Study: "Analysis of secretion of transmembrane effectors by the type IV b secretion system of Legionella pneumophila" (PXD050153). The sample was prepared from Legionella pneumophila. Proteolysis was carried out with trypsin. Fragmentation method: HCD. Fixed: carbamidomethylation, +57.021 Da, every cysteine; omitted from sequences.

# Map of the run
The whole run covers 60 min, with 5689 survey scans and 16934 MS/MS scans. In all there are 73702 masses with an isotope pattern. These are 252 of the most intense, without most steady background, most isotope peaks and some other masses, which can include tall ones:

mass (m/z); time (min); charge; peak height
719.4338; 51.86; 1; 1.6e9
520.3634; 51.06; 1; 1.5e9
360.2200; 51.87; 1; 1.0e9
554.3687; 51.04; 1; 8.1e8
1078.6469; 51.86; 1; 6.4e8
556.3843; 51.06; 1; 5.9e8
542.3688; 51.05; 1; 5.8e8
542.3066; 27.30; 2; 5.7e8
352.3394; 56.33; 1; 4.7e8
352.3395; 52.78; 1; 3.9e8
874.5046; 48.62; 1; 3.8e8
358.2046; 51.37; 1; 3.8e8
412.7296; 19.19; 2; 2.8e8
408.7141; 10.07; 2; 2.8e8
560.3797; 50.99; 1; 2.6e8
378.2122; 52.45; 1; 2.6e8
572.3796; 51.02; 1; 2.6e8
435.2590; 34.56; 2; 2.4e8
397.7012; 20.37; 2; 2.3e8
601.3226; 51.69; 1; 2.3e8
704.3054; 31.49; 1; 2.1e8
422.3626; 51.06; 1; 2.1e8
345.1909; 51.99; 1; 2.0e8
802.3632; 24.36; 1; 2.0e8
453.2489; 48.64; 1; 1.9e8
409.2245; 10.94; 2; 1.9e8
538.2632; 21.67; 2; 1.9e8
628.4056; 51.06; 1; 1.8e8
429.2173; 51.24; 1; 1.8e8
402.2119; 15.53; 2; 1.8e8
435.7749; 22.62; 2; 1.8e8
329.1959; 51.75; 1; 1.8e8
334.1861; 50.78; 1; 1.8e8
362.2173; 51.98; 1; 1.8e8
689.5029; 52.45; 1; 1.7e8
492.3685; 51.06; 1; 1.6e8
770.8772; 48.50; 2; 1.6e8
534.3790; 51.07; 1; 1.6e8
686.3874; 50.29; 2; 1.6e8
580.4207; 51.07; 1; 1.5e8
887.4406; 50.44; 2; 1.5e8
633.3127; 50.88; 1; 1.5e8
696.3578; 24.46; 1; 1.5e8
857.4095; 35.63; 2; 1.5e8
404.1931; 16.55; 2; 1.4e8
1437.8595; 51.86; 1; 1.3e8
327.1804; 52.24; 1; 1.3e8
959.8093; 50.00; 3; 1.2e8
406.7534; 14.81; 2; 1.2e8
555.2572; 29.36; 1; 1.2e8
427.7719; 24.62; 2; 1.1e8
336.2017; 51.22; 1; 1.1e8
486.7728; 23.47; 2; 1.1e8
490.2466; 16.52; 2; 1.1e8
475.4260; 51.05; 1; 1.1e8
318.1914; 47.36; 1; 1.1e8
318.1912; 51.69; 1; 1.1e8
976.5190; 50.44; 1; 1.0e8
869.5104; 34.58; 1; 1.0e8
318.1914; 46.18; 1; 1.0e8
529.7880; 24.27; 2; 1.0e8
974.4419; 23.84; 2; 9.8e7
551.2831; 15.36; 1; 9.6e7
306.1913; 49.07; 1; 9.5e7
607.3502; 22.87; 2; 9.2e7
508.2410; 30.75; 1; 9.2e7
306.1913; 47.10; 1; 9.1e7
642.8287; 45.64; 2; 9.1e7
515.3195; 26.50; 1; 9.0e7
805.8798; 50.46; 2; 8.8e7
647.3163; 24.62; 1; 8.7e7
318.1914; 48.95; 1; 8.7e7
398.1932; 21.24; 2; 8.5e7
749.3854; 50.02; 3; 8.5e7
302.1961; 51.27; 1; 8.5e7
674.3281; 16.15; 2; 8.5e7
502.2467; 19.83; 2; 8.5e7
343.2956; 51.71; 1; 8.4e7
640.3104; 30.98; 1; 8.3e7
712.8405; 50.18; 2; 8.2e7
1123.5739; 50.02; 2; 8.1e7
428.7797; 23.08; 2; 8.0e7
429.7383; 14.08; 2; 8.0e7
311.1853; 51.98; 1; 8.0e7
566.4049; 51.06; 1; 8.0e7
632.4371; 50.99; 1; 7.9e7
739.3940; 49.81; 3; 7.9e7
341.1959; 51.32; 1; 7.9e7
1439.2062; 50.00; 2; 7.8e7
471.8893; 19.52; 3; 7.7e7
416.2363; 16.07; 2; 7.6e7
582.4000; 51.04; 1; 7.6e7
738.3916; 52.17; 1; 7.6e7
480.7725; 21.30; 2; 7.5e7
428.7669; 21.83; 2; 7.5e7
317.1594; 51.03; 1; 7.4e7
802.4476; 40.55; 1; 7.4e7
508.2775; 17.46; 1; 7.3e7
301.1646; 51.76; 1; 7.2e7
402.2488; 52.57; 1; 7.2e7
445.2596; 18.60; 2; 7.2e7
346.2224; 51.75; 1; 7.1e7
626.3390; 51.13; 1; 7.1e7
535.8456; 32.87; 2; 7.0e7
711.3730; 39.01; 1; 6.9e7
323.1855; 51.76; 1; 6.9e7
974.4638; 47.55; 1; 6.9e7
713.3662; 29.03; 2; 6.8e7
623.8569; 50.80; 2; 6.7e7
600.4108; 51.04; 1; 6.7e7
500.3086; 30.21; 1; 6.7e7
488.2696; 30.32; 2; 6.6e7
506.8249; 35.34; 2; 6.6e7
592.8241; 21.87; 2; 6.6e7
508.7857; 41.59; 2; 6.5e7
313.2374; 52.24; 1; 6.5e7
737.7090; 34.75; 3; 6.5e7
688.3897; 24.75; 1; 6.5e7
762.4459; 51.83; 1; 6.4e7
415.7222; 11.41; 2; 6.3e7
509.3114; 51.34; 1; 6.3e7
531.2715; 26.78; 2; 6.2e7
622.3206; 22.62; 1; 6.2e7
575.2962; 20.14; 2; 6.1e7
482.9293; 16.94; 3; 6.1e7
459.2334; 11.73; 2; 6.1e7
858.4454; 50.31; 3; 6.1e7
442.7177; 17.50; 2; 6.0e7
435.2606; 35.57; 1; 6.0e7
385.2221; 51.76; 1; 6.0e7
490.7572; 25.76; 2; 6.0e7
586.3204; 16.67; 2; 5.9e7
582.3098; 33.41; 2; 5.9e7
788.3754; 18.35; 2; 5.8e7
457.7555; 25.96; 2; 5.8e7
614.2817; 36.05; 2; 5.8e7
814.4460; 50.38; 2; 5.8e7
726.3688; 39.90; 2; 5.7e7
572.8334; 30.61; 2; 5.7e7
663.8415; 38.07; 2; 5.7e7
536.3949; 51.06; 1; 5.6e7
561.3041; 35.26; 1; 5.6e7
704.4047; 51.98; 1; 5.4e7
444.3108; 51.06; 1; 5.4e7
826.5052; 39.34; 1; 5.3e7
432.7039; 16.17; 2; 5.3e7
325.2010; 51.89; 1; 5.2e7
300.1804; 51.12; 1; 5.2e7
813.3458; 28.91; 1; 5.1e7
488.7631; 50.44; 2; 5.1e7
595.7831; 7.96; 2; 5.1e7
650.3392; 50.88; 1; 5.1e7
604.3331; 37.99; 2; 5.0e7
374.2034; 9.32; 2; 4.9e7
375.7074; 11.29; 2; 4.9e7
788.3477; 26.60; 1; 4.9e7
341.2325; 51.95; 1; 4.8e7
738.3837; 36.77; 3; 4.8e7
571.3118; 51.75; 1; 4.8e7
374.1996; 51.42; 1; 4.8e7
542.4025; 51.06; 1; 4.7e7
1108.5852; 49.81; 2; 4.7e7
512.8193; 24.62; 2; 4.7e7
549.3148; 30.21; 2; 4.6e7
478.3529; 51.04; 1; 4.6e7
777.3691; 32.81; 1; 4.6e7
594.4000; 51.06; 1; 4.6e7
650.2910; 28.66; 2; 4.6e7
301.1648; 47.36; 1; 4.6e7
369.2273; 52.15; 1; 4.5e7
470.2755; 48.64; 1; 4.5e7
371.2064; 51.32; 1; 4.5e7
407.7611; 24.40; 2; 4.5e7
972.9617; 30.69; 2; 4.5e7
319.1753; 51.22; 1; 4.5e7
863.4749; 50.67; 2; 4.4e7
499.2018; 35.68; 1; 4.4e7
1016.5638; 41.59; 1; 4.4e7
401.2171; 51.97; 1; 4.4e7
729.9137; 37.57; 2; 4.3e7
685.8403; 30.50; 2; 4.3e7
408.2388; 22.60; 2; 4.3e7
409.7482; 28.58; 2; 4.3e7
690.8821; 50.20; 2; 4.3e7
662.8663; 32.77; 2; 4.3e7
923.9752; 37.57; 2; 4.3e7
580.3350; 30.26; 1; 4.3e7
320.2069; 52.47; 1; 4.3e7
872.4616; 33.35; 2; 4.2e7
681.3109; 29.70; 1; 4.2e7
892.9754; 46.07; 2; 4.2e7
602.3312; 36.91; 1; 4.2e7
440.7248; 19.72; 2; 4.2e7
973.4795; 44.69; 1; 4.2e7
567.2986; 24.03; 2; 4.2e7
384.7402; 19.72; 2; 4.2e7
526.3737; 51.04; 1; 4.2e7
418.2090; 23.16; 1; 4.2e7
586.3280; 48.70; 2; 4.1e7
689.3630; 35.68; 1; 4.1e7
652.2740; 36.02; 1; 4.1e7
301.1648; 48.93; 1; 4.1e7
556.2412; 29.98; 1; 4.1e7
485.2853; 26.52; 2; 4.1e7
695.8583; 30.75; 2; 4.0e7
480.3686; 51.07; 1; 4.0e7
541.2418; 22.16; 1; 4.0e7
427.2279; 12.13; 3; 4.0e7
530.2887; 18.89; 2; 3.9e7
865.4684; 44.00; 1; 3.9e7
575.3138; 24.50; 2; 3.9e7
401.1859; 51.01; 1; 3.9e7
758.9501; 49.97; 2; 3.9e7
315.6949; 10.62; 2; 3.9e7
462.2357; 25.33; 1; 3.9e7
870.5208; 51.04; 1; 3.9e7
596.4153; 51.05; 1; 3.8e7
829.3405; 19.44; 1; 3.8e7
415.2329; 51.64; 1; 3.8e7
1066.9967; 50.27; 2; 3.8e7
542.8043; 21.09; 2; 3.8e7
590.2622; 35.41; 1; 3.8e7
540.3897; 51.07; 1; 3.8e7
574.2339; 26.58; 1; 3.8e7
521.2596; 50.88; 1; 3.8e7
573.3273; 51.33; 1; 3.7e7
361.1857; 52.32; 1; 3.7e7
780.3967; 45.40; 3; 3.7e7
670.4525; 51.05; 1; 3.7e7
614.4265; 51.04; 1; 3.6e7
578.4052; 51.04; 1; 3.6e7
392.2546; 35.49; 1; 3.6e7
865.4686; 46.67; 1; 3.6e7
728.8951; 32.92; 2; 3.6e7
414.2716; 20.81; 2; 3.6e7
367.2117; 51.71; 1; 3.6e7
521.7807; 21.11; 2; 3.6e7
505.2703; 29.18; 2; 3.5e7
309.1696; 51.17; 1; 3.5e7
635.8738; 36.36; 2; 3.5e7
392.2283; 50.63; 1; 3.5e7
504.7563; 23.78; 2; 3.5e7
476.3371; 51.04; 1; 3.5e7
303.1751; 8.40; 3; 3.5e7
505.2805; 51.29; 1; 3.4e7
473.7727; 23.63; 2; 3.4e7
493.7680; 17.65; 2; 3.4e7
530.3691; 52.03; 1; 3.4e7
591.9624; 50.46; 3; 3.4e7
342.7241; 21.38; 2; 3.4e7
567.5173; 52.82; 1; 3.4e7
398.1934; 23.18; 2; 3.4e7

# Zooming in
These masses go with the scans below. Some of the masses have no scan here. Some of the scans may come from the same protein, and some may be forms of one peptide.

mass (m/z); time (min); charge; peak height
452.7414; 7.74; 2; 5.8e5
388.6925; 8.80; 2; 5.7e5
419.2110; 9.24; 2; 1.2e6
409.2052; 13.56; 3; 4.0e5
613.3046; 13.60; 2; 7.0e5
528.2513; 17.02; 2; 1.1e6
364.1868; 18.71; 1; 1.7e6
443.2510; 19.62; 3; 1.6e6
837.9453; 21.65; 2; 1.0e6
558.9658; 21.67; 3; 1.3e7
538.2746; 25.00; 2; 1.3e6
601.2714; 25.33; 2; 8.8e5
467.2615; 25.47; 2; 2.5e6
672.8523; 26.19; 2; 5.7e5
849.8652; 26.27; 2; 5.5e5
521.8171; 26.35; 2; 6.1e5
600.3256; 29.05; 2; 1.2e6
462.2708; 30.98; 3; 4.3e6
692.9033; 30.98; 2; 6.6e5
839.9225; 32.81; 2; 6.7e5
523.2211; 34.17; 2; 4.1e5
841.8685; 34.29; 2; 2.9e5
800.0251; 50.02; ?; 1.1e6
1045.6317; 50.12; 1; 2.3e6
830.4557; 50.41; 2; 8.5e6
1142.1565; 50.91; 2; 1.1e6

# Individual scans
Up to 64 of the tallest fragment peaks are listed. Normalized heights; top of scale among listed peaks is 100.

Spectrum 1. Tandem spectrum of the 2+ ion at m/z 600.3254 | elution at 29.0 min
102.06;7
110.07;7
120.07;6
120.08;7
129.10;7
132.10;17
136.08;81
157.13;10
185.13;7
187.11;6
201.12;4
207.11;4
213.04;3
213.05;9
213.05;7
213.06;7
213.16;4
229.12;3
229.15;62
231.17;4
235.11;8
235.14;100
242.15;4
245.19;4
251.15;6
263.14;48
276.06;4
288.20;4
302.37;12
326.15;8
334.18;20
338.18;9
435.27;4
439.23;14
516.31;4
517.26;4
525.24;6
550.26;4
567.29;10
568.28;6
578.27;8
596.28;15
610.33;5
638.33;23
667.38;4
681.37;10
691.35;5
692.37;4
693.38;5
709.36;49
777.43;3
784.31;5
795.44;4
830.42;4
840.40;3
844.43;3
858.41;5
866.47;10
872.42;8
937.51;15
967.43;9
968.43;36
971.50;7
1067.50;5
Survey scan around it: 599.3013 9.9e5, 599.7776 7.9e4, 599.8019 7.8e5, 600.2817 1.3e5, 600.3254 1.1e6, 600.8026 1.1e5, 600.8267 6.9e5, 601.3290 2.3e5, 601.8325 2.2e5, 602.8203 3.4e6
Peak annotations: [(110.07, "imm. H"), (132.10, "y1"), (136.08, "imm. Y"), (207.11, "int. YA-CO"), (229.15, "y2"), (235.11, "int. YA"), (235.14, "a2"), (251.15, "int. HL"), (263.14, "b2"), (326.15, "int. TSH"), (334.18, "b3"), (338.18, "int. SHL"), (439.23, "int. TSHL"), (667.38, "y6"), (777.43, "y7-H2O"), (795.44, "y7"), (830.42, "a8"), (840.40, "b8-H2O"), (858.41, "b8"), (866.47, "y8"), (937.51, "y9"), (971.50, "b9")]
Sequences that fit: {"VYAAQTSHLPL": "almost certain"}

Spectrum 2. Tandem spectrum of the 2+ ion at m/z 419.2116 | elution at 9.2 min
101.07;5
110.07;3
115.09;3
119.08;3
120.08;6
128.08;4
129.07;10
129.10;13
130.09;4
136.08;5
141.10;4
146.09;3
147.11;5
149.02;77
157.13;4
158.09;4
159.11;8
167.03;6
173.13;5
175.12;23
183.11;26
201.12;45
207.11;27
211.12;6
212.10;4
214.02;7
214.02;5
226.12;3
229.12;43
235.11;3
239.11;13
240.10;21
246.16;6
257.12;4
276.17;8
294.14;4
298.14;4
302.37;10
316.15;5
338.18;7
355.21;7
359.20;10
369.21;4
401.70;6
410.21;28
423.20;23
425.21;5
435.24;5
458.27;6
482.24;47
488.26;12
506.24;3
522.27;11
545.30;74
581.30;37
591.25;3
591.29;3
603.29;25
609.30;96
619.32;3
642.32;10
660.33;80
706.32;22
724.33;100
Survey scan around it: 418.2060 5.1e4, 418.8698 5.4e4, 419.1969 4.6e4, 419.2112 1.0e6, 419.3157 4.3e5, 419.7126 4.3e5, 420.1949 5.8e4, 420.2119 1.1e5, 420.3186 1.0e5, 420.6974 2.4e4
Peak annotations: [(158.09, "y1-NH3"), (175.12, "y1"), (201.12, "a2"), (229.12, "b2"), (276.17, "y2"), (298.14, "b3-H2O"), (316.15, "b3"), (359.20, "y3-CH4SO"), (410.21, "p-H2O(2+)"), (423.20, "y3"), (458.27, "y4-CH4SO"), (522.27, "y4"), (545.30, "y5-CH4SO"), (591.29, "y5-H2O"), (609.30, "y5"), (660.33, "y6-CH4SO"), (706.32, "y6-H2O"), (724.33, "y6")]
Sequences that fit: {"IDSVM[Oxidation]TR": "almost certain"}

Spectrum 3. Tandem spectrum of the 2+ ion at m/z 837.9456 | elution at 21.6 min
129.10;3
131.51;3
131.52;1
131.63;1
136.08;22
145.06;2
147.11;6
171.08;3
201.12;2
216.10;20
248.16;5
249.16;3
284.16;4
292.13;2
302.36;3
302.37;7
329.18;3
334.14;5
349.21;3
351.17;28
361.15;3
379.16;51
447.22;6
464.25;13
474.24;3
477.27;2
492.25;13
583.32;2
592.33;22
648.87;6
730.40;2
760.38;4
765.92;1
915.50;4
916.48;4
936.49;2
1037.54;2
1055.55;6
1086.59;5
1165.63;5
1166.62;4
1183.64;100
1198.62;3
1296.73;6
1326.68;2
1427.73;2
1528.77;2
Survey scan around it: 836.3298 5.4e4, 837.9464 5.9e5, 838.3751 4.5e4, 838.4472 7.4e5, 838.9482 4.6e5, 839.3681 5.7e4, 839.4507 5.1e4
Peak annotations: [(129.10, "y1-H2O"), (136.08, "imm. Y"), (145.06, "b2"), (147.11, "y1"), (216.10, "b3"), (248.16, "y2"), (292.13, "int. GAY"), (349.21, "y3"), (351.17, "a4"), (361.15, "b4-H2O"), (379.16, "b4"), (464.25, "a5"), (474.24, "b5-H2O"), (477.27, "y4"), (492.25, "b5"), (583.32, "y11-H2O(2+)"), (592.33, "y11(2+)"), (648.87, "y12(2+)"), (730.40, "y13(2+)"), (760.38, "y7"), (765.92, "y14(2+)"), (915.50, "b9"), (916.48, "y8"), (1086.59, "y10"), (1165.63, "y11-H2O"), (1166.62, "y11-NH3"), (1183.64, "y11"), (1198.62, "b12"), (1296.73, "y12"), (1326.68, "b13"), (1427.73, "b14"), (1528.77, "b15")]
Sequences that fit: {"SGAYIPGIRPGEQTTK": "almost certain"}

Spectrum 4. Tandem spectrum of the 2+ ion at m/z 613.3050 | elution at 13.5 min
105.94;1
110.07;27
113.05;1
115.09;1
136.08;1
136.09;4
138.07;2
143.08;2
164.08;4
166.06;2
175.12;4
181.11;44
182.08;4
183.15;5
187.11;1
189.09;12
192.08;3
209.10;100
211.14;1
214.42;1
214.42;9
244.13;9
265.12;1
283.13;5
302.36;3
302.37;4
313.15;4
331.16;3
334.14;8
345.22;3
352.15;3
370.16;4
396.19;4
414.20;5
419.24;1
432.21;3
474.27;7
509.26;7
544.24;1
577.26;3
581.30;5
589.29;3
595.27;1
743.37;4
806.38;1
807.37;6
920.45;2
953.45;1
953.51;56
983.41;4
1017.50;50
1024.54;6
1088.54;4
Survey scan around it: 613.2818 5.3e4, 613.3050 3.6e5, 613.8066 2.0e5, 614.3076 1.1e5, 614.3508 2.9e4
Peak annotations: [(110.07, "imm. H"), (175.12, "y1"), (181.11, "a2"), (183.15, "int. PI-CO"), (209.10, "b2"), (211.14, "int. PI"), (345.22, "y3"), (419.24, "b4"), (474.27, "y4"), (509.26, "y9(2+)"), (544.24, "int. PIAM[Oxidation]D"), (581.30, "p-CH4SO(2+)"), (589.29, "y5"), (743.37, "y7-CH4SO"), (807.37, "y7"), (920.45, "y8"), (953.51, "y9-CH4SO"), (1017.50, "y9"), (1024.54, "y10-CH4SO"), (1088.54, "y10")]
Sequences that fit: {"HAPIAM[Oxidation]DEGLR": "almost certain"}

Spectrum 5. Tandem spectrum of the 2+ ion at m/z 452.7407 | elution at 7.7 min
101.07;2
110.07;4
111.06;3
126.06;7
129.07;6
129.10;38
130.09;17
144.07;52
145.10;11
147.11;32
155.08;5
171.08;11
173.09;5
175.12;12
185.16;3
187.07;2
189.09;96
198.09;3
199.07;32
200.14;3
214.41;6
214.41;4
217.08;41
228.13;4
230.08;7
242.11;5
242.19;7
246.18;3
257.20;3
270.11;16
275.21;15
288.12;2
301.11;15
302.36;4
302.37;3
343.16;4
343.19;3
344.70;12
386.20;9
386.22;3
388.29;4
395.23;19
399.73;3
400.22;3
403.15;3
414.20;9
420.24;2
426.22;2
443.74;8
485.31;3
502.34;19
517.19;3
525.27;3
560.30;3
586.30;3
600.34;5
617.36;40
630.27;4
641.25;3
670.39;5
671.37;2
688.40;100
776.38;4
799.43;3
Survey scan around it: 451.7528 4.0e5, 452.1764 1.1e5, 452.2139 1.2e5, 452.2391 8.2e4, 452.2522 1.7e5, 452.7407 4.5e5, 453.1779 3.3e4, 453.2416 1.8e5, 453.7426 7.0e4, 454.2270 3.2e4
Peak annotations: [(129.10, "y1-H2O"), (130.09, "y1-NH3"), (145.10, "int. TA-CO"), (147.11, "y1"), (155.08, "int. TA-H2O"), (173.09, "int. TA"), (187.07, "int. AD"), (189.09, "a2"), (199.07, "b2-H2O"), (200.14, "int. NL-CO"), (217.08, "b2"), (228.13, "int. NL"), (230.08, "int. DN"), (242.19, "int. LK"), (257.20, "y2-H2O"), (270.11, "b3-H2O"), (275.21, "y2"), (288.12, "b3"), (301.11, "int. ADN"), (343.16, "int. DNL"), (344.70, "y6(2+)"), (386.22, "y7-H2O(2+)"), (388.29, "y3"), (395.23, "y7(2+)"), (403.15, "b4"), (414.20, "int. ADNL"), (443.74, "p-H2O(2+)"), (485.31, "y4-NH3"), (502.34, "y4"), (517.19, "b5"), (600.34, "y5-NH3"), (617.36, "y5"), (630.27, "b6"), (670.39, "y6-H2O"), (671.37, "y6-NH3"), (688.40, "y6")]
Sequences that fit: {"DTADNLKK": "almost certain"}

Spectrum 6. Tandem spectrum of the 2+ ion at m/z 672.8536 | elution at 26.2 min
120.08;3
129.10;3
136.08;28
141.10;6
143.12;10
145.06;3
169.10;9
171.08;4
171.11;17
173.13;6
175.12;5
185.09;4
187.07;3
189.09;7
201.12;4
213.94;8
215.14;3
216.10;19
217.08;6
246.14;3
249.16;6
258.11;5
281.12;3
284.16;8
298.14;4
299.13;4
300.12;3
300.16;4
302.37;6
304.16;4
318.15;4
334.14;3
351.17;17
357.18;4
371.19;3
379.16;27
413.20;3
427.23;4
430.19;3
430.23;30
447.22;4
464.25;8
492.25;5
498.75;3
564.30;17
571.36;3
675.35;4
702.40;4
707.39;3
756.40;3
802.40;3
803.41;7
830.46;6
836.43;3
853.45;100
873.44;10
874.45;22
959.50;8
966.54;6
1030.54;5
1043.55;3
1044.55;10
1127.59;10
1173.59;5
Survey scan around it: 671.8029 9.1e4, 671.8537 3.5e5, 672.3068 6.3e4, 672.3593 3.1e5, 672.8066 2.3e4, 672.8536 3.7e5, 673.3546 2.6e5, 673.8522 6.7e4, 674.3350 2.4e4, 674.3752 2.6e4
Relative to scan 3, the neutral mass is about 330.18 Da lighter. The peaks in common include that scan's b2, b3, b4 and b5. Moved by the same mass, divided by the ion's charge: scan 3's y7 to 430.19 (y4 here), y10 to 756.40 (y7 here), y11 to 853.45 (y8 here), y11(2+) to 427.23 (y8(2+) here), y12 to 966.54 (y9 here).
Peak annotations: [(136.08, "imm. Y"), (145.06, "b2"), (216.10, "b3"), (258.11, "y2-H2O"), (351.17, "a4"), (379.16, "b4"), (427.23, "y8(2+)"), (430.19, "y4"), (464.25, "a5"), (492.25, "b5"), (756.40, "y7"), (836.43, "y8-NH3"), (853.45, "y8"), (966.54, "y9")]
Sequences that fit: {"SGAYIPGIRPGEQ": "highly likely"}

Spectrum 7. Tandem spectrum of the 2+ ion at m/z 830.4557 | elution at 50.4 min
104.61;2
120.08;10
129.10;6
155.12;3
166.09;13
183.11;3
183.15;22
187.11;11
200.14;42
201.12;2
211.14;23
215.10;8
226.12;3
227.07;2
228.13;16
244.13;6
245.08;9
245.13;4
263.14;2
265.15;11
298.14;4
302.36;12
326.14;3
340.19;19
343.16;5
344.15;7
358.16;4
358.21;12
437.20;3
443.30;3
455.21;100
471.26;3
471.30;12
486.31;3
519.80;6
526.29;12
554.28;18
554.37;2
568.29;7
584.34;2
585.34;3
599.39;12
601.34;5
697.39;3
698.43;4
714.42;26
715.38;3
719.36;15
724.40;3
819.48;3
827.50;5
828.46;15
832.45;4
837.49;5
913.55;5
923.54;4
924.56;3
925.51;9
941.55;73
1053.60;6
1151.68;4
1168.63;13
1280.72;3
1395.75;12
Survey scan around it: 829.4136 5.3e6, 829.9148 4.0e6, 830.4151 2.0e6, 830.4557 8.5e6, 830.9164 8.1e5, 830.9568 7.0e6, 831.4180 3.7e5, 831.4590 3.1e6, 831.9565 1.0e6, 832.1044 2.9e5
Peak annotations: [(120.08, "imm. F"), (166.09, "y1"), (200.14, "a2"), (228.13, "b2"), (265.15, "y2"), (326.14, "b3-NH3"), (340.19, "int. PIE"), (343.16, "b3"), (344.15, "int. EDV"), (358.16, "int. IED"), (358.21, "int. PFL"), (455.21, "int. PIED"), (471.26, "b4"), (471.30, "int. PFLL"), (486.31, "int. KPFL"), (519.80, "b9(2+)"), (554.28, "int. PIEDV"), (715.38, "b6"), (719.36, "y6"), (828.46, "b7"), (832.45, "y7"), (913.55, "a8"), (923.54, "b8-H2O"), (941.55, "b8"), (1151.68, "b10"), (1280.72, "b11"), (1395.75, "b12")]
Sequences that fit: {"NIDKPFLLPIEDVF": "almost certain"}

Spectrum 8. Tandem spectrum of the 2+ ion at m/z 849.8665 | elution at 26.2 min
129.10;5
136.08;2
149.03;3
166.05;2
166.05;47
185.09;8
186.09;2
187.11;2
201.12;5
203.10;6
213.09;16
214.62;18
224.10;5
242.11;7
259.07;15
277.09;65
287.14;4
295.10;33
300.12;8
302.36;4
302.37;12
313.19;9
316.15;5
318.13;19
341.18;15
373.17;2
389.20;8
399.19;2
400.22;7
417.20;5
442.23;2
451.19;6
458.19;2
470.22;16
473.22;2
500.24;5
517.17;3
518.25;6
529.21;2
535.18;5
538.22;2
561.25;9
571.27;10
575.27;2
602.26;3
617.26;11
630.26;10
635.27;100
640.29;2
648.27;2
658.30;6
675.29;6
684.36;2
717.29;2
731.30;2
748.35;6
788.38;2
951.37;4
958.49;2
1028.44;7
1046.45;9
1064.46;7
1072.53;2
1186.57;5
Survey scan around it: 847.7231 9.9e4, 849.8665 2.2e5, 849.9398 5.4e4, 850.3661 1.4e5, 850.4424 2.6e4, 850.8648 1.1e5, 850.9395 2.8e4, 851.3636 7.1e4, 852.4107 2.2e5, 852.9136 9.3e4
Peak annotations: [(166.05, "y1"), (185.09, "b2-H2O"), (201.12, "int. VT"), (203.10, "b2"), (224.10, "int. PSG-H2O"), (242.11, "int. PSG"), (277.09, "y2-H2O"), (295.10, "y2"), (300.12, "b3-H2O"), (316.15, "int. TDV"), (318.13, "b3"), (341.18, "int. PSGV"), (373.17, "int. DVTG"), (389.20, "a4"), (399.19, "b4-H2O"), (417.20, "b4"), (451.19, "y4"), (470.22, "int. PSGVE"), (500.24, "b5-H2O"), (518.25, "b5"), (538.22, "y5"), (571.27, "y6-CH4SO"), (575.27, "b6"), (617.26, "y6-H2O"), (635.27, "y6"), (658.30, "b7-H2O"), (684.36, "y7-CH4SO"), (748.35, "y7"), (951.37, "b9"), (1046.45, "b10-H2O"), (1064.46, "b10")]
Sequences that fit: {"TTDVTGTCDLPSGVEM[Oxidation]": "almost certain"}

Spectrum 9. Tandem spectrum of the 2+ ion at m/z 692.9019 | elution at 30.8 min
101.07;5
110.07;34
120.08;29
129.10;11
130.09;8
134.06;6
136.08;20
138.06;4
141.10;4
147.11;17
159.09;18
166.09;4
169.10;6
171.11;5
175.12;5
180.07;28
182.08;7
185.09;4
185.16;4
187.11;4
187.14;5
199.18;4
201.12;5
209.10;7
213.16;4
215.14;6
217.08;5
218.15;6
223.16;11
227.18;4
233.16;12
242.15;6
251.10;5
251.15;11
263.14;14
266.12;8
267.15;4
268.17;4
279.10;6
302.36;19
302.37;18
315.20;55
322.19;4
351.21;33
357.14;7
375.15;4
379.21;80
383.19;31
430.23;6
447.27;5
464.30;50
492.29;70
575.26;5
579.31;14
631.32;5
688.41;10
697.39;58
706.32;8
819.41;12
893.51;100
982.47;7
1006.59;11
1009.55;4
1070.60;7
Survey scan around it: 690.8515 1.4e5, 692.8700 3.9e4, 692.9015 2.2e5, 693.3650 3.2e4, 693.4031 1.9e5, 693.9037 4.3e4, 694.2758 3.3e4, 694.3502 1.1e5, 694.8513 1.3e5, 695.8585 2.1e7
Peak annotations: [(110.07, "imm. H"), (129.10, "y1-H2O"), (130.09, "y1-NH3"), (141.10, "int. PA-CO"), (147.11, "y1"), (169.10, "int. PA"), (171.11, "b2"), (201.12, "y2-NH3"), (209.10, "int. AH"), (218.15, "y2"), (223.16, "int. HI-CO"), (242.15, "b3"), (251.15, "int. HI"), (266.12, "int. GAH"), (268.17, "int. PGL"), (315.20, "y3"), (322.19, "int. AHI"), (351.21, "a4"), (379.21, "b4"), (383.19, "int. PGLD"), (430.23, "y4"), (447.27, "int. HIPV"), (464.30, "a5"), (492.29, "b5"), (579.31, "int. PVPGLD"), (688.41, "b7"), (697.39, "y7"), (893.51, "y9"), (1006.59, "y10"), (1070.60, "b11")]
Sequences that fit: {"LGAHIPVPGLDPAK": "almost certain"}

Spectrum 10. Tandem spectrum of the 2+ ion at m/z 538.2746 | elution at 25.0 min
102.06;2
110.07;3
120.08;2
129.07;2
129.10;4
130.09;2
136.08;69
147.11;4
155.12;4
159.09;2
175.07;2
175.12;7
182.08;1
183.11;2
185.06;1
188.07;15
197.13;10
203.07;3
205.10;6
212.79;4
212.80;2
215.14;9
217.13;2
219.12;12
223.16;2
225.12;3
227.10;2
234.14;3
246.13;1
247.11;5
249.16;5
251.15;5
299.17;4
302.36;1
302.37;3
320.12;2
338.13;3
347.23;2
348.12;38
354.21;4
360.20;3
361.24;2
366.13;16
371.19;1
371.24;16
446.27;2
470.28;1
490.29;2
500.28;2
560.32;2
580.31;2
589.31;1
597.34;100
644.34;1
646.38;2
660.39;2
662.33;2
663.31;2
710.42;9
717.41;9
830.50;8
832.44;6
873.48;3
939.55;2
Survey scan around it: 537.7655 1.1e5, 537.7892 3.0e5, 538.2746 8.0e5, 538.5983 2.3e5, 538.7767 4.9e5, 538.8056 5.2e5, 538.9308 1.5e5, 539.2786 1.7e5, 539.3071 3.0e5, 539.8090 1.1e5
Peak annotations: [(102.06, "imm. E"), (136.08, "imm. Y"), (175.07, "a2"), (175.12, "y1"), (185.06, "b2-H2O"), (197.13, "int. PV"), (203.07, "b2"), (227.10, "int. PE"), (299.17, "y5(2+)"), (338.13, "a3"), (348.12, "b3-H2O"), (354.21, "y3-NH3"), (366.13, "b3"), (371.24, "y3"), (500.28, "y4"), (580.31, "y5-NH3"), (597.34, "y5"), (710.42, "y6"), (873.48, "y7")]
Sequences that fit: {"DSYIPEPVR": "almost certain"}

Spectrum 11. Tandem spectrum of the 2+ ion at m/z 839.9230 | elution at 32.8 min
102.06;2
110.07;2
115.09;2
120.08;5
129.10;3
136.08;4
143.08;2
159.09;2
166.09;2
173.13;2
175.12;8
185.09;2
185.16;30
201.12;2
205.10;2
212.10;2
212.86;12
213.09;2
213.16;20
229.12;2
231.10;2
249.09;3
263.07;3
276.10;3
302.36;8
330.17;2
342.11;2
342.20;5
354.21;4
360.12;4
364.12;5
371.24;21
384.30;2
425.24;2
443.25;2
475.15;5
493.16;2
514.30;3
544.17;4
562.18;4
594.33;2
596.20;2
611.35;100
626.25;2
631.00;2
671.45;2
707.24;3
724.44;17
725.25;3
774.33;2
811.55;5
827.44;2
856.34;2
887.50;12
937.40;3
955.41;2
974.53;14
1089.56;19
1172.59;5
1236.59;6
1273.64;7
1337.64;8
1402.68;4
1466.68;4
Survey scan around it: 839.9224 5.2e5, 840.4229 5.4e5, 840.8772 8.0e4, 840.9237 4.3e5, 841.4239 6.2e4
Peak annotations: [(102.06, "imm. E"), (136.08, "imm. Y"), (175.12, "y1"), (185.16, "a2"), (201.12, "int. VE-CO"), (213.09, "int. ET-H2O"), (213.16, "b2"), (229.12, "int. VE"), (231.10, "int. ET"), (249.09, "int. TM[Oxidation]"), (263.07, "int. M[Oxidation]D"), (330.17, "int. VET"), (342.20, "b3"), (354.21, "y3-NH3"), (364.12, "int. TM[Oxidation]D"), (371.24, "y3"), (425.24, "b4-H2O"), (443.25, "b4"), (493.16, "int. ETM[Oxidation]D"), (514.30, "y4"), (594.33, "y5-NH3"), (611.35, "y5"), (724.44, "y6"), (774.33, "b7-H2O"), (887.50, "y7"), (937.40, "b8-H2O"), (955.41, "b8"), (974.53, "y8"), (1089.56, "y9"), (1172.59, "y10-CH4SO"), (1236.59, "y10"), (1273.64, "y11-CH4SO"), (1337.64, "y11"), (1402.68, "y12-CH4SO"), (1466.68, "y12")]
Sequences that fit: {"LVETM[Oxidation]DSYIPE[Methyl]PVR": "highly likely"}

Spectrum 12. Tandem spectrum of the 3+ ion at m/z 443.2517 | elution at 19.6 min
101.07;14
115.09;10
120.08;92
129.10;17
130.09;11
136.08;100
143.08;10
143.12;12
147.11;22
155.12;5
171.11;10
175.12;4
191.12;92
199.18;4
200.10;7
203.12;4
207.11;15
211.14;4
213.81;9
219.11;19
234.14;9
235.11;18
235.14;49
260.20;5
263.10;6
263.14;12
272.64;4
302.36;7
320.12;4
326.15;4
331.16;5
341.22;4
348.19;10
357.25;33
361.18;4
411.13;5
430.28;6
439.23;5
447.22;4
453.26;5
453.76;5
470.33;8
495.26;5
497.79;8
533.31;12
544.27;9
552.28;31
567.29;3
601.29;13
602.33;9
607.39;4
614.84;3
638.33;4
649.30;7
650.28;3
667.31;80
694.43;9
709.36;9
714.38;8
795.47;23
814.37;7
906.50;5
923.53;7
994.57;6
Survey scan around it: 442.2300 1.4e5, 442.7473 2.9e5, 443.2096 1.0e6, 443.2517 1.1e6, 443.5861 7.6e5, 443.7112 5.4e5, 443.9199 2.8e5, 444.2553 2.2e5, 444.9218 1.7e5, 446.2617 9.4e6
Relative to scan 1, the neutral mass is about 128.10 Da heavier. The peaks in common include that scan's b2. Shifted by that mass: scan 1's y1 to 260.20 (y2 here), y2 to 357.25 (y3 here), y6 to 795.47 (y7 here), y7 to 923.53 (y8 here), y8 to 994.57 (y9 here).
Peak annotations: [(101.07, "imm. Q"), (129.10, "y1-H2O"), (130.09, "y1-NH3"), (136.08, "imm. Y"), (147.11, "y1"), (235.14, "a2"), (260.20, "y2"), (263.14, "b2"), (326.15, "int. TSH"), (357.25, "y3"), (439.23, "int. TSHL"), (453.26, "y8-H2O(2+)"), (453.76, "y8-NH3(2+)"), (470.33, "y4"), (497.79, "y9(2+)"), (533.31, "y10(2+)"), (607.39, "y5"), (614.84, "y11(2+)"), (694.43, "y6"), (795.47, "y7"), (906.50, "y8-NH3"), (923.53, "y8"), (994.57, "y9")]
Sequences that fit: {"VYAAQTSHLPLK": "almost certain"}

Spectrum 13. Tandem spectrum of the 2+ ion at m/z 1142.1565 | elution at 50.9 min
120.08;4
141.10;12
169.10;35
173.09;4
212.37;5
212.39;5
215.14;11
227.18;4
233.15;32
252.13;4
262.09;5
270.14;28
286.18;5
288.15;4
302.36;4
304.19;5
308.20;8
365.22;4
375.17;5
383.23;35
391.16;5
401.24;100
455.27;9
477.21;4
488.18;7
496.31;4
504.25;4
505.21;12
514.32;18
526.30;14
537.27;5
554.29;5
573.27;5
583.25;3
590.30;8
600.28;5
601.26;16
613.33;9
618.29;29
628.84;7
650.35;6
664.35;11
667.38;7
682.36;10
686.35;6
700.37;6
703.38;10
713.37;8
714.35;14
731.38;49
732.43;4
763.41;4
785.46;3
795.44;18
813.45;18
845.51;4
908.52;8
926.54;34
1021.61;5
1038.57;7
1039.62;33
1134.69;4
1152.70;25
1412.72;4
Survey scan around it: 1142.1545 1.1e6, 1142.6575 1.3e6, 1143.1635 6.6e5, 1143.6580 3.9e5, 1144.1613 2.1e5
Peak annotations: [(120.08, "imm. F"), (141.10, "int. PA-CO"), (169.10, "int. PA"), (173.09, "int. AT"), (215.14, "y2-H2O"), (227.18, "int. II"), (233.15, "y2"), (252.13, "int. PAT-H2O"), (262.09, "int. NM[Oxidation]"), (270.14, "int. PAT"), (286.18, "y3-H2O"), (288.15, "int. SSI"), (304.19, "y3"), (308.20, "int. IPP"), (375.17, "b3"), (383.23, "y4-H2O"), (391.16, "int. M[Oxidation]SGV"), (401.24, "y4"), (455.27, "int. PPIF"), (496.31, "y5-H2O"), (514.32, "y5"), (526.30, "int. PPIFA"), (554.29, "b6-CH4SO"), (590.30, "a6"), (600.28, "b6-H2O"), (601.26, "b6-NH3"), (613.33, "int. PPIFAS"), (618.29, "b6"), (667.38, "b7-CH4SO"), (703.38, "a7"), (713.37, "b7-H2O"), (714.35, "b7-NH3"), (731.38, "b7"), (1038.57, "b10"), (1412.72, "b14-H2O")]
Sequences that fit: {"INM[Oxidation]SGVIPPIFASSIILLPATL": "highly likely"}

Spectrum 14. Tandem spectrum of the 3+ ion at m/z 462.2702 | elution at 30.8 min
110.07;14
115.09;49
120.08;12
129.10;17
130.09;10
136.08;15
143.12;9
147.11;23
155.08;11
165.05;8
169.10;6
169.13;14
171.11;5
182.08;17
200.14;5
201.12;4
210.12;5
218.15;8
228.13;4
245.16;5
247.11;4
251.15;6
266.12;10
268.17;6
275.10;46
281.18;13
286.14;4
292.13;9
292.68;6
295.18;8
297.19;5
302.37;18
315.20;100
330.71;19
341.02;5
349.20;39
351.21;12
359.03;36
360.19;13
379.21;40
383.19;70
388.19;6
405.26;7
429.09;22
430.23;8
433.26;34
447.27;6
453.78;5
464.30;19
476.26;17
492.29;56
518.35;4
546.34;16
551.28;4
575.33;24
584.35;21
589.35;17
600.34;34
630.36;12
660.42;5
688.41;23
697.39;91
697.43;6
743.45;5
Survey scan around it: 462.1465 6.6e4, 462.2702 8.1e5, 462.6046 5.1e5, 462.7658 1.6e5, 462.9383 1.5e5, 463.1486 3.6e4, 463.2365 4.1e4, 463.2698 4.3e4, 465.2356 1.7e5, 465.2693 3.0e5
Same neutral mass as scan 9, at another charge and at about the same time. The peaks in common include scan 9's b4, b5, b7, y1, y2, y3, y4 and y7.
Peak annotations: [(110.07, "imm. H"), (129.10, "y1-H2O"), (130.09, "y1-NH3"), (143.12, "a2"), (147.11, "y1"), (155.08, "int. PG"), (169.10, "int. PA"), (171.11, "b2"), (200.14, "y2-H2O"), (201.12, "y2-NH3"), (218.15, "y2"), (251.15, "int. HI"), (266.12, "int. GAH"), (268.17, "int. PGL"), (286.14, "int. GLD"), (295.18, "b6(2+)"), (297.19, "y3-H2O"), (315.20, "y3"), (349.20, "y7(2+)"), (351.21, "a4"), (379.21, "b4"), (383.19, "int. PGLD"), (430.23, "y4"), (447.27, "int. HIPV"), (464.30, "a5"), (492.29, "b5"), (551.28, "int. PGLDPA"), (575.33, "b12-H2O(2+)"), (589.35, "b6"), (600.34, "y6"), (660.42, "a7"), (688.41, "b7"), (697.39, "y7")]
Sequences that fit: {"LGAHIPVPGLDPAK": "almost certain"}

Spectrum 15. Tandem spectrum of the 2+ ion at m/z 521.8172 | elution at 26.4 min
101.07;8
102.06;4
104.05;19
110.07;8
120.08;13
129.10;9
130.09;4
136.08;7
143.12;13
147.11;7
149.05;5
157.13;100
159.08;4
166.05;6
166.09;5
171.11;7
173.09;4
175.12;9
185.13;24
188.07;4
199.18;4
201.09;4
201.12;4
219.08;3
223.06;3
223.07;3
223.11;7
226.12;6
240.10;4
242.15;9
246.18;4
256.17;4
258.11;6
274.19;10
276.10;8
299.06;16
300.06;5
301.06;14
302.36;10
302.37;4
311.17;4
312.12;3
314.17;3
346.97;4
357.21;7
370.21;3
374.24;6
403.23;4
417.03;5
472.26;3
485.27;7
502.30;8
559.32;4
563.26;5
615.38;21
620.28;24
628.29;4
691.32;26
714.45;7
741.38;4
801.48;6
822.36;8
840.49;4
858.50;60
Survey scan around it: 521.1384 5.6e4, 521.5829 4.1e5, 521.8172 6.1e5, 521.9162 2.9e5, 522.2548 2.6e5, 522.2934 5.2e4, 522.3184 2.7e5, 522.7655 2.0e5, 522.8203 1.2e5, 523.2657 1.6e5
Peak annotations: [(101.07, "imm. Q"), (129.10, "y1-H2O"), (130.09, "y1-NH3"), (143.12, "int. IG-CO"), (147.11, "y1"), (157.13, "a2"), (171.11, "int. IG"), (185.13, "b2"), (242.15, "b3"), (246.18, "y2"), (311.17, "b4-H2O"), (357.21, "y3-NH3"), (370.21, "int. LQQ"), (374.24, "y3"), (485.27, "y4-NH3"), (502.30, "y4"), (615.38, "y5"), (714.45, "y6"), (801.48, "y7"), (840.49, "y8-H2O"), (858.50, "y8")]
Sequences that fit: {"AIGSVLQQVK": "almost certain"}

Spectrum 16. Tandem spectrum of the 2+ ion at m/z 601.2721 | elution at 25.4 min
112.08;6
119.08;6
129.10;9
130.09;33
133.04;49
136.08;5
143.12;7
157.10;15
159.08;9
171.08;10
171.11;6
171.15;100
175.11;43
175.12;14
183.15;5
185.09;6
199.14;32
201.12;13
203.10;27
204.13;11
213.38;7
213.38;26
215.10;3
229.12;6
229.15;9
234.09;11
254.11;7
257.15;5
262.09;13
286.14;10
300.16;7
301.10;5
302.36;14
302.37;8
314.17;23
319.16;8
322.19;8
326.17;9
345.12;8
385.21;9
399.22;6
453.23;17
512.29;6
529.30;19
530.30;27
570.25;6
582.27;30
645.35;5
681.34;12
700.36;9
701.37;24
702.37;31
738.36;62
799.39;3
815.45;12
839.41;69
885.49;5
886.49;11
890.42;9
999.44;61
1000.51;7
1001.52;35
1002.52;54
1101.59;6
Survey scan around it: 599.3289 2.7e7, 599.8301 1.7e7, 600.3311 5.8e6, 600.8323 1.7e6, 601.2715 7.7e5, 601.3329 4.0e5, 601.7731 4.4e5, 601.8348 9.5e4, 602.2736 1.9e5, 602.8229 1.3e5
Peak annotations: [(133.04, "imm. C(cam)"), (175.11, "a2"), (175.12, "y1"), (185.09, "b2-H2O"), (203.10, "b2"), (286.14, "int. GVE"), (322.19, "y2"), (345.12, "b3-H2O"), (453.23, "y3"), (582.27, "y4"), (681.34, "y5"), (738.36, "y6"), (839.41, "y7"), (999.44, "y8")]
Sequences that fit: {"TTCTGVEMFR": "almost certain"}

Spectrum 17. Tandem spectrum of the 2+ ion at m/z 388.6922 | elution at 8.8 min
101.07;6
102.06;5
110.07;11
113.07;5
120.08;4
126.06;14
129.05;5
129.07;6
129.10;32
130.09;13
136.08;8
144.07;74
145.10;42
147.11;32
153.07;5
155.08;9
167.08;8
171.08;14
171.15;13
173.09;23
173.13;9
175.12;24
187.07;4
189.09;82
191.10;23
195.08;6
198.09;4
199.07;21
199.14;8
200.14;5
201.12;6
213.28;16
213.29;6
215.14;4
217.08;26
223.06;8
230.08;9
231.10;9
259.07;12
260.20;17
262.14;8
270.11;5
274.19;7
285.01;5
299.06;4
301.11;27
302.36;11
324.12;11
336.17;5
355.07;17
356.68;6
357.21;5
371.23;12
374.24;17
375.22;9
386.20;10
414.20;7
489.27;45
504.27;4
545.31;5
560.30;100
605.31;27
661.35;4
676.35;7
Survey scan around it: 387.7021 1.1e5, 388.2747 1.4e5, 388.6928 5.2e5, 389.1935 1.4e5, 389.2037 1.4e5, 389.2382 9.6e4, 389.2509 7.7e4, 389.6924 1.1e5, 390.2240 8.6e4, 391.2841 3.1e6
Against scan 5, the neutral mass is about 128.10 Da lighter. Shared peaks include that scan's b2 and y1. Moved by the same mass: that scan's y3 to 260.20 (y2 here), y4 to 374.24 (y3 here), y5 to 489.27 (y4 here), y6 to 560.30 (y5 here).
Peak annotations: [(129.10, "y1-H2O"), (130.09, "y1-NH3"), (147.11, "y1"), (189.09, "a2"), (199.07, "b2-H2O"), (217.08, "b2"), (260.20, "y2"), (270.11, "b3-H2O"), (301.11, "int. ADN"), (357.21, "y3-NH3"), (374.24, "y3"), (414.20, "int. ADNL"), (489.27, "y4"), (560.30, "y5"), (661.35, "y6")]
Sequences that fit: {"DTADNLK": "almost certain"}

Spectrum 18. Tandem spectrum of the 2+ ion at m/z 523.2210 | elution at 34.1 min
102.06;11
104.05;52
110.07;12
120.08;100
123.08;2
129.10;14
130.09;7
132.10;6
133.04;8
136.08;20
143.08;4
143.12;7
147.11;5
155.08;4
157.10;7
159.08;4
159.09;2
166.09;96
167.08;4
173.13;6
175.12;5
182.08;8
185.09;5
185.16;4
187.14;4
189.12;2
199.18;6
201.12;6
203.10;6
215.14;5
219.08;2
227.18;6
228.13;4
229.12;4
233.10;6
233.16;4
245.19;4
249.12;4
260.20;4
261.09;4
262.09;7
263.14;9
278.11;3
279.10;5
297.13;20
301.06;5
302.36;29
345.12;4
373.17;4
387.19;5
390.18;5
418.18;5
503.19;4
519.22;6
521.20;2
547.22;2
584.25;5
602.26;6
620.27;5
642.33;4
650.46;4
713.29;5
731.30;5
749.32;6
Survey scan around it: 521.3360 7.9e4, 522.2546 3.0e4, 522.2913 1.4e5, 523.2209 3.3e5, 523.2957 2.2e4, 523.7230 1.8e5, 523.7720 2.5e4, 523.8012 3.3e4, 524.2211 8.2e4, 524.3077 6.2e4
Against scan 16, this peptide measures about 156.10 Da lighter. Shared peaks include scan 16's b2. Moved by the same mass: that scan's y2 to 166.09 (y1 here), y3 to 297.13 (y2 here).
Peak annotations: [(102.06, "imm. E"), (104.05, "imm. M"), (120.08, "imm. F"), (129.10, "int. GV-CO"), (133.04, "imm. C(cam)"), (157.10, "int. GV"), (159.08, "int. TG"), (166.09, "y1"), (185.09, "b2-H2O"), (201.12, "int. VE-CO"), (203.10, "b2"), (229.12, "int. VE"), (233.10, "int. EM-CO"), (261.09, "int. EM"), (262.09, "int. TC"), (297.13, "y2"), (345.12, "b3-H2O"), (387.19, "int. TGVE"), (418.18, "int. CTGV"), (503.19, "b5-H2O"), (521.20, "b5"), (602.26, "b6-H2O"), (620.27, "b6"), (731.30, "b7-H2O"), (749.32, "b7")]
Sequences that fit: {"TTCTGVEMF": "almost certain"}

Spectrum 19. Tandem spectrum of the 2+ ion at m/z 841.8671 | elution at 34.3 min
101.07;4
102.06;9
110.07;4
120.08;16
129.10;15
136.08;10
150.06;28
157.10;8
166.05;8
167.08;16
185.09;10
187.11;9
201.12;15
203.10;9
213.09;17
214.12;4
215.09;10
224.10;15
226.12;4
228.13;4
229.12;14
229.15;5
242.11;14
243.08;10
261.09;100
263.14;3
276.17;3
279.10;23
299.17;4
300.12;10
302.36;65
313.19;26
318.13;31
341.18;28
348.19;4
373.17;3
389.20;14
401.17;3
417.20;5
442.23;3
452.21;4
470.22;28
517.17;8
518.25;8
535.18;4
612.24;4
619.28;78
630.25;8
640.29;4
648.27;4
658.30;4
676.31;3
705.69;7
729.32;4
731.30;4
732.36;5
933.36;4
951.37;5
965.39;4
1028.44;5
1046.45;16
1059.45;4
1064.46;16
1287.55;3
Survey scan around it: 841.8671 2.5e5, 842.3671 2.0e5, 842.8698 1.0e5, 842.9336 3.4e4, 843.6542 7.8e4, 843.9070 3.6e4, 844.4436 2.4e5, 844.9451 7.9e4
Relative to scan 8, the neutral mass is about 16.00 Da lighter. The peaks in common include that scan's b2, b3, b4, b5, b9 and b10. Moved by the same mass: scan 8's y1 to 150.06, y2 to 279.10, y6 to 619.28, y7 to 732.36.
Peak annotations: [(102.06, "imm. E"), (129.10, "int. GV-CO"), (150.06, "y1"), (157.10, "int. GV"), (185.09, "b2-H2O"), (201.12, "int. VT"), (203.10, "b2"), (224.10, "int. PSG-H2O"), (229.12, "int. DL"), (242.11, "int. PSG"), (261.09, "y2-H2O"), (279.10, "y2"), (300.12, "b3-H2O"), (318.13, "b3"), (341.18, "int. PSGV"), (373.17, "int. DVTG"), (389.20, "a4"), (417.20, "b4"), (470.22, "int. PSGVE"), (518.25, "b5"), (619.28, "y6"), (658.30, "b7-H2O"), (676.31, "b7"), (732.36, "y7"), (933.36, "b9-H2O"), (951.37, "b9"), (1046.45, "b10-H2O"), (1064.46, "b10"), (1287.55, "b13-H2O")]
Sequences that fit: {"TTDVTGTCDLPSGVEM": "almost certain"}

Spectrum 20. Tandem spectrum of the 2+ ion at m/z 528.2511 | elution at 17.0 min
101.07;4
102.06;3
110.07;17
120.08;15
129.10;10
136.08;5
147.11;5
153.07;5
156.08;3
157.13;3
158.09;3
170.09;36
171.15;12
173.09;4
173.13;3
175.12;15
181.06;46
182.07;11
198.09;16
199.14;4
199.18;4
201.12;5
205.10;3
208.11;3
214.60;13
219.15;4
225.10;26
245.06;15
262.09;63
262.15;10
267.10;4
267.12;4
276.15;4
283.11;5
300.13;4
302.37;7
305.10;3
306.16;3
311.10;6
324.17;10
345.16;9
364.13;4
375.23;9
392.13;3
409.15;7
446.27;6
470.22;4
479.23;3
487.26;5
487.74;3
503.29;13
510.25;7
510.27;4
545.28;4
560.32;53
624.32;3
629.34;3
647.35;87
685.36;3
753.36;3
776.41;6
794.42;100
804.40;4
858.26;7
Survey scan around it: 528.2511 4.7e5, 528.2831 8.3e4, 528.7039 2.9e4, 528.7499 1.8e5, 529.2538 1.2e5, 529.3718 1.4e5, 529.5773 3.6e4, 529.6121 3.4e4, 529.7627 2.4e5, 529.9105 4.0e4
Peak annotations: [(120.08, "imm. F"), (158.09, "y1-NH3"), (173.13, "int. LS-CO"), (175.12, "y1"), (198.09, "b2-CH4SO"), (201.12, "int. LS"), (245.06, "b2-NH3"), (262.09, "b2"), (262.15, "y2"), (345.16, "b3-CH4SO"), (375.23, "y3"), (392.13, "b3-NH3"), (409.15, "b3"), (446.27, "y4"), (503.29, "y5"), (560.32, "y6"), (629.34, "y7-H2O"), (647.35, "y7"), (776.41, "y8-H2O"), (794.42, "y8")]
Sequences that fit: {"NM[Oxidation]FSGGALSR": "almost certain"}

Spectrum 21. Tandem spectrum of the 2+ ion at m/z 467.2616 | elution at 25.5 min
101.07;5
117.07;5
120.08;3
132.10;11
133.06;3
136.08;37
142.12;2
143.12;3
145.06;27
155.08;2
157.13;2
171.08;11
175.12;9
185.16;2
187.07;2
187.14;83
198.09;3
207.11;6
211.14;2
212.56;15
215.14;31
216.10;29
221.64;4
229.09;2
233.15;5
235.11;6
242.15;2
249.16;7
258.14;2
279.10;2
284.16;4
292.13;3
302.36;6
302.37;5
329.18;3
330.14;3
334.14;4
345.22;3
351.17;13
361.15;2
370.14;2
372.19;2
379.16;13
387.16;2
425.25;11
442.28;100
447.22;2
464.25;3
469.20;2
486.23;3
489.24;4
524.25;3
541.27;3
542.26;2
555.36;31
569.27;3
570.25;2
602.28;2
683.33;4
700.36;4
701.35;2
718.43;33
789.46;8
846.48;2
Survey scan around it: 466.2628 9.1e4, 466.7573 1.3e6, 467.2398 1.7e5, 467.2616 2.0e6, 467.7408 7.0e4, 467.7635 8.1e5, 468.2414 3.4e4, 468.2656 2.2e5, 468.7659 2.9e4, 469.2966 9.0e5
Against scan 6, this peptide measures about 411.18 Da lighter. The peaks in common include that scan's b2, b3 and b4. Shifted by that mass, divided by the ion's charge: scan 6's y7 to 345.22 (y3 here), y8 to 442.28 (y4 here), y8(2+) to 221.64 (y4(2+) here), y9 to 555.36 (y5 here).
Peak annotations: [(117.07, "a2"), (136.08, "imm. Y"), (145.06, "b2"), (155.08, "int. PG"), (175.12, "y1"), (198.09, "b3-H2O"), (207.11, "int. AY-CO"), (211.14, "int. IP"), (216.10, "b3"), (221.64, "y4(2+)"), (235.11, "int. AY"), (292.13, "int. GAY"), (345.22, "y3"), (351.17, "a4"), (361.15, "b4-H2O"), (379.16, "b4"), (425.25, "y4-NH3"), (442.28, "y4"), (555.36, "y5"), (718.43, "y6"), (789.46, "y7"), (846.48, "y8")]
Sequences that fit: {"SGAYIPGIR": "almost certain"}

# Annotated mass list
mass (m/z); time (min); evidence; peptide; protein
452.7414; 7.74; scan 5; DTADNLKK; secY
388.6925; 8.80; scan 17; DTADNLK; secY
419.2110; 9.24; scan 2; IDSVM[Oxidation]TR; secY
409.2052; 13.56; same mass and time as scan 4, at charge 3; HAPIAM[Oxidation]DEGLR; tuf1
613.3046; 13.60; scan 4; HAPIAM[Oxidation]DEGLR; tuf1
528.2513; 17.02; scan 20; NM[Oxidation]FSGGALSR; secY
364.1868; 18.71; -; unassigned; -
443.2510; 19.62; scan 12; VYAAQTSHLPLK; secY
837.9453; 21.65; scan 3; SGAYIPGIRPGEQTTK; secY
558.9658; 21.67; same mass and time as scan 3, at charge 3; SGAYIPGIRPGEQTTK; secY
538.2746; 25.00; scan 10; DSYIPEPVR; tuf1
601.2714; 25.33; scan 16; TTCTGVEMFR; tuf1
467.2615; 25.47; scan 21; SGAYIPGIR; secY
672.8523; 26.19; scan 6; SGAYIPGIRPGEQ; secY
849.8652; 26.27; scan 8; TTDVTGTCDLPSGVEM[Oxidation]; tuf1
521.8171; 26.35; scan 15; AIGSVLQQVK; secY
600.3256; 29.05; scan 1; VYAAQTSHLPL; secY
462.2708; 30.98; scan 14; LGAHIPVPGLDPAK; secY
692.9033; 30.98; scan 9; LGAHIPVPGLDPAK; secY
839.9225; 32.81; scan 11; LVETM[Oxidation]DSYIPE[Methyl]PVR; tuf1
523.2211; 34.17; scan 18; TTCTGVEMF; tuf1
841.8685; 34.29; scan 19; TTDVTGTCDLPSGVEM; tuf1
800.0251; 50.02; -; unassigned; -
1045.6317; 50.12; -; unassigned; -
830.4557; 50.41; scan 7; NIDKPFLLPIEDVF; tuf1
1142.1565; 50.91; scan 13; INM[Oxidation]SGVIPPIFASSIILLPATL; secY

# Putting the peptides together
- Scans 1, 2, 3, 5, 6, 9, 12, 13, 14, 15, 17, 20 and 21: 12 peptides of Protein translocase subunit SecY (secY, A0A2S6FBB3). These scans cover residues 36-49, 66-75, 199-208, 254-287, 338-361 and 363-369 of its 444 residues.
- Scans 4, 7, 8, 10, 11, 16, 18 and 19: 7 peptides of Elongation factor Tu (tuf1, Q5ZYP5). These scans cover residues 194-221, 256-265, 337-352 and 366-376 of its 396 residues.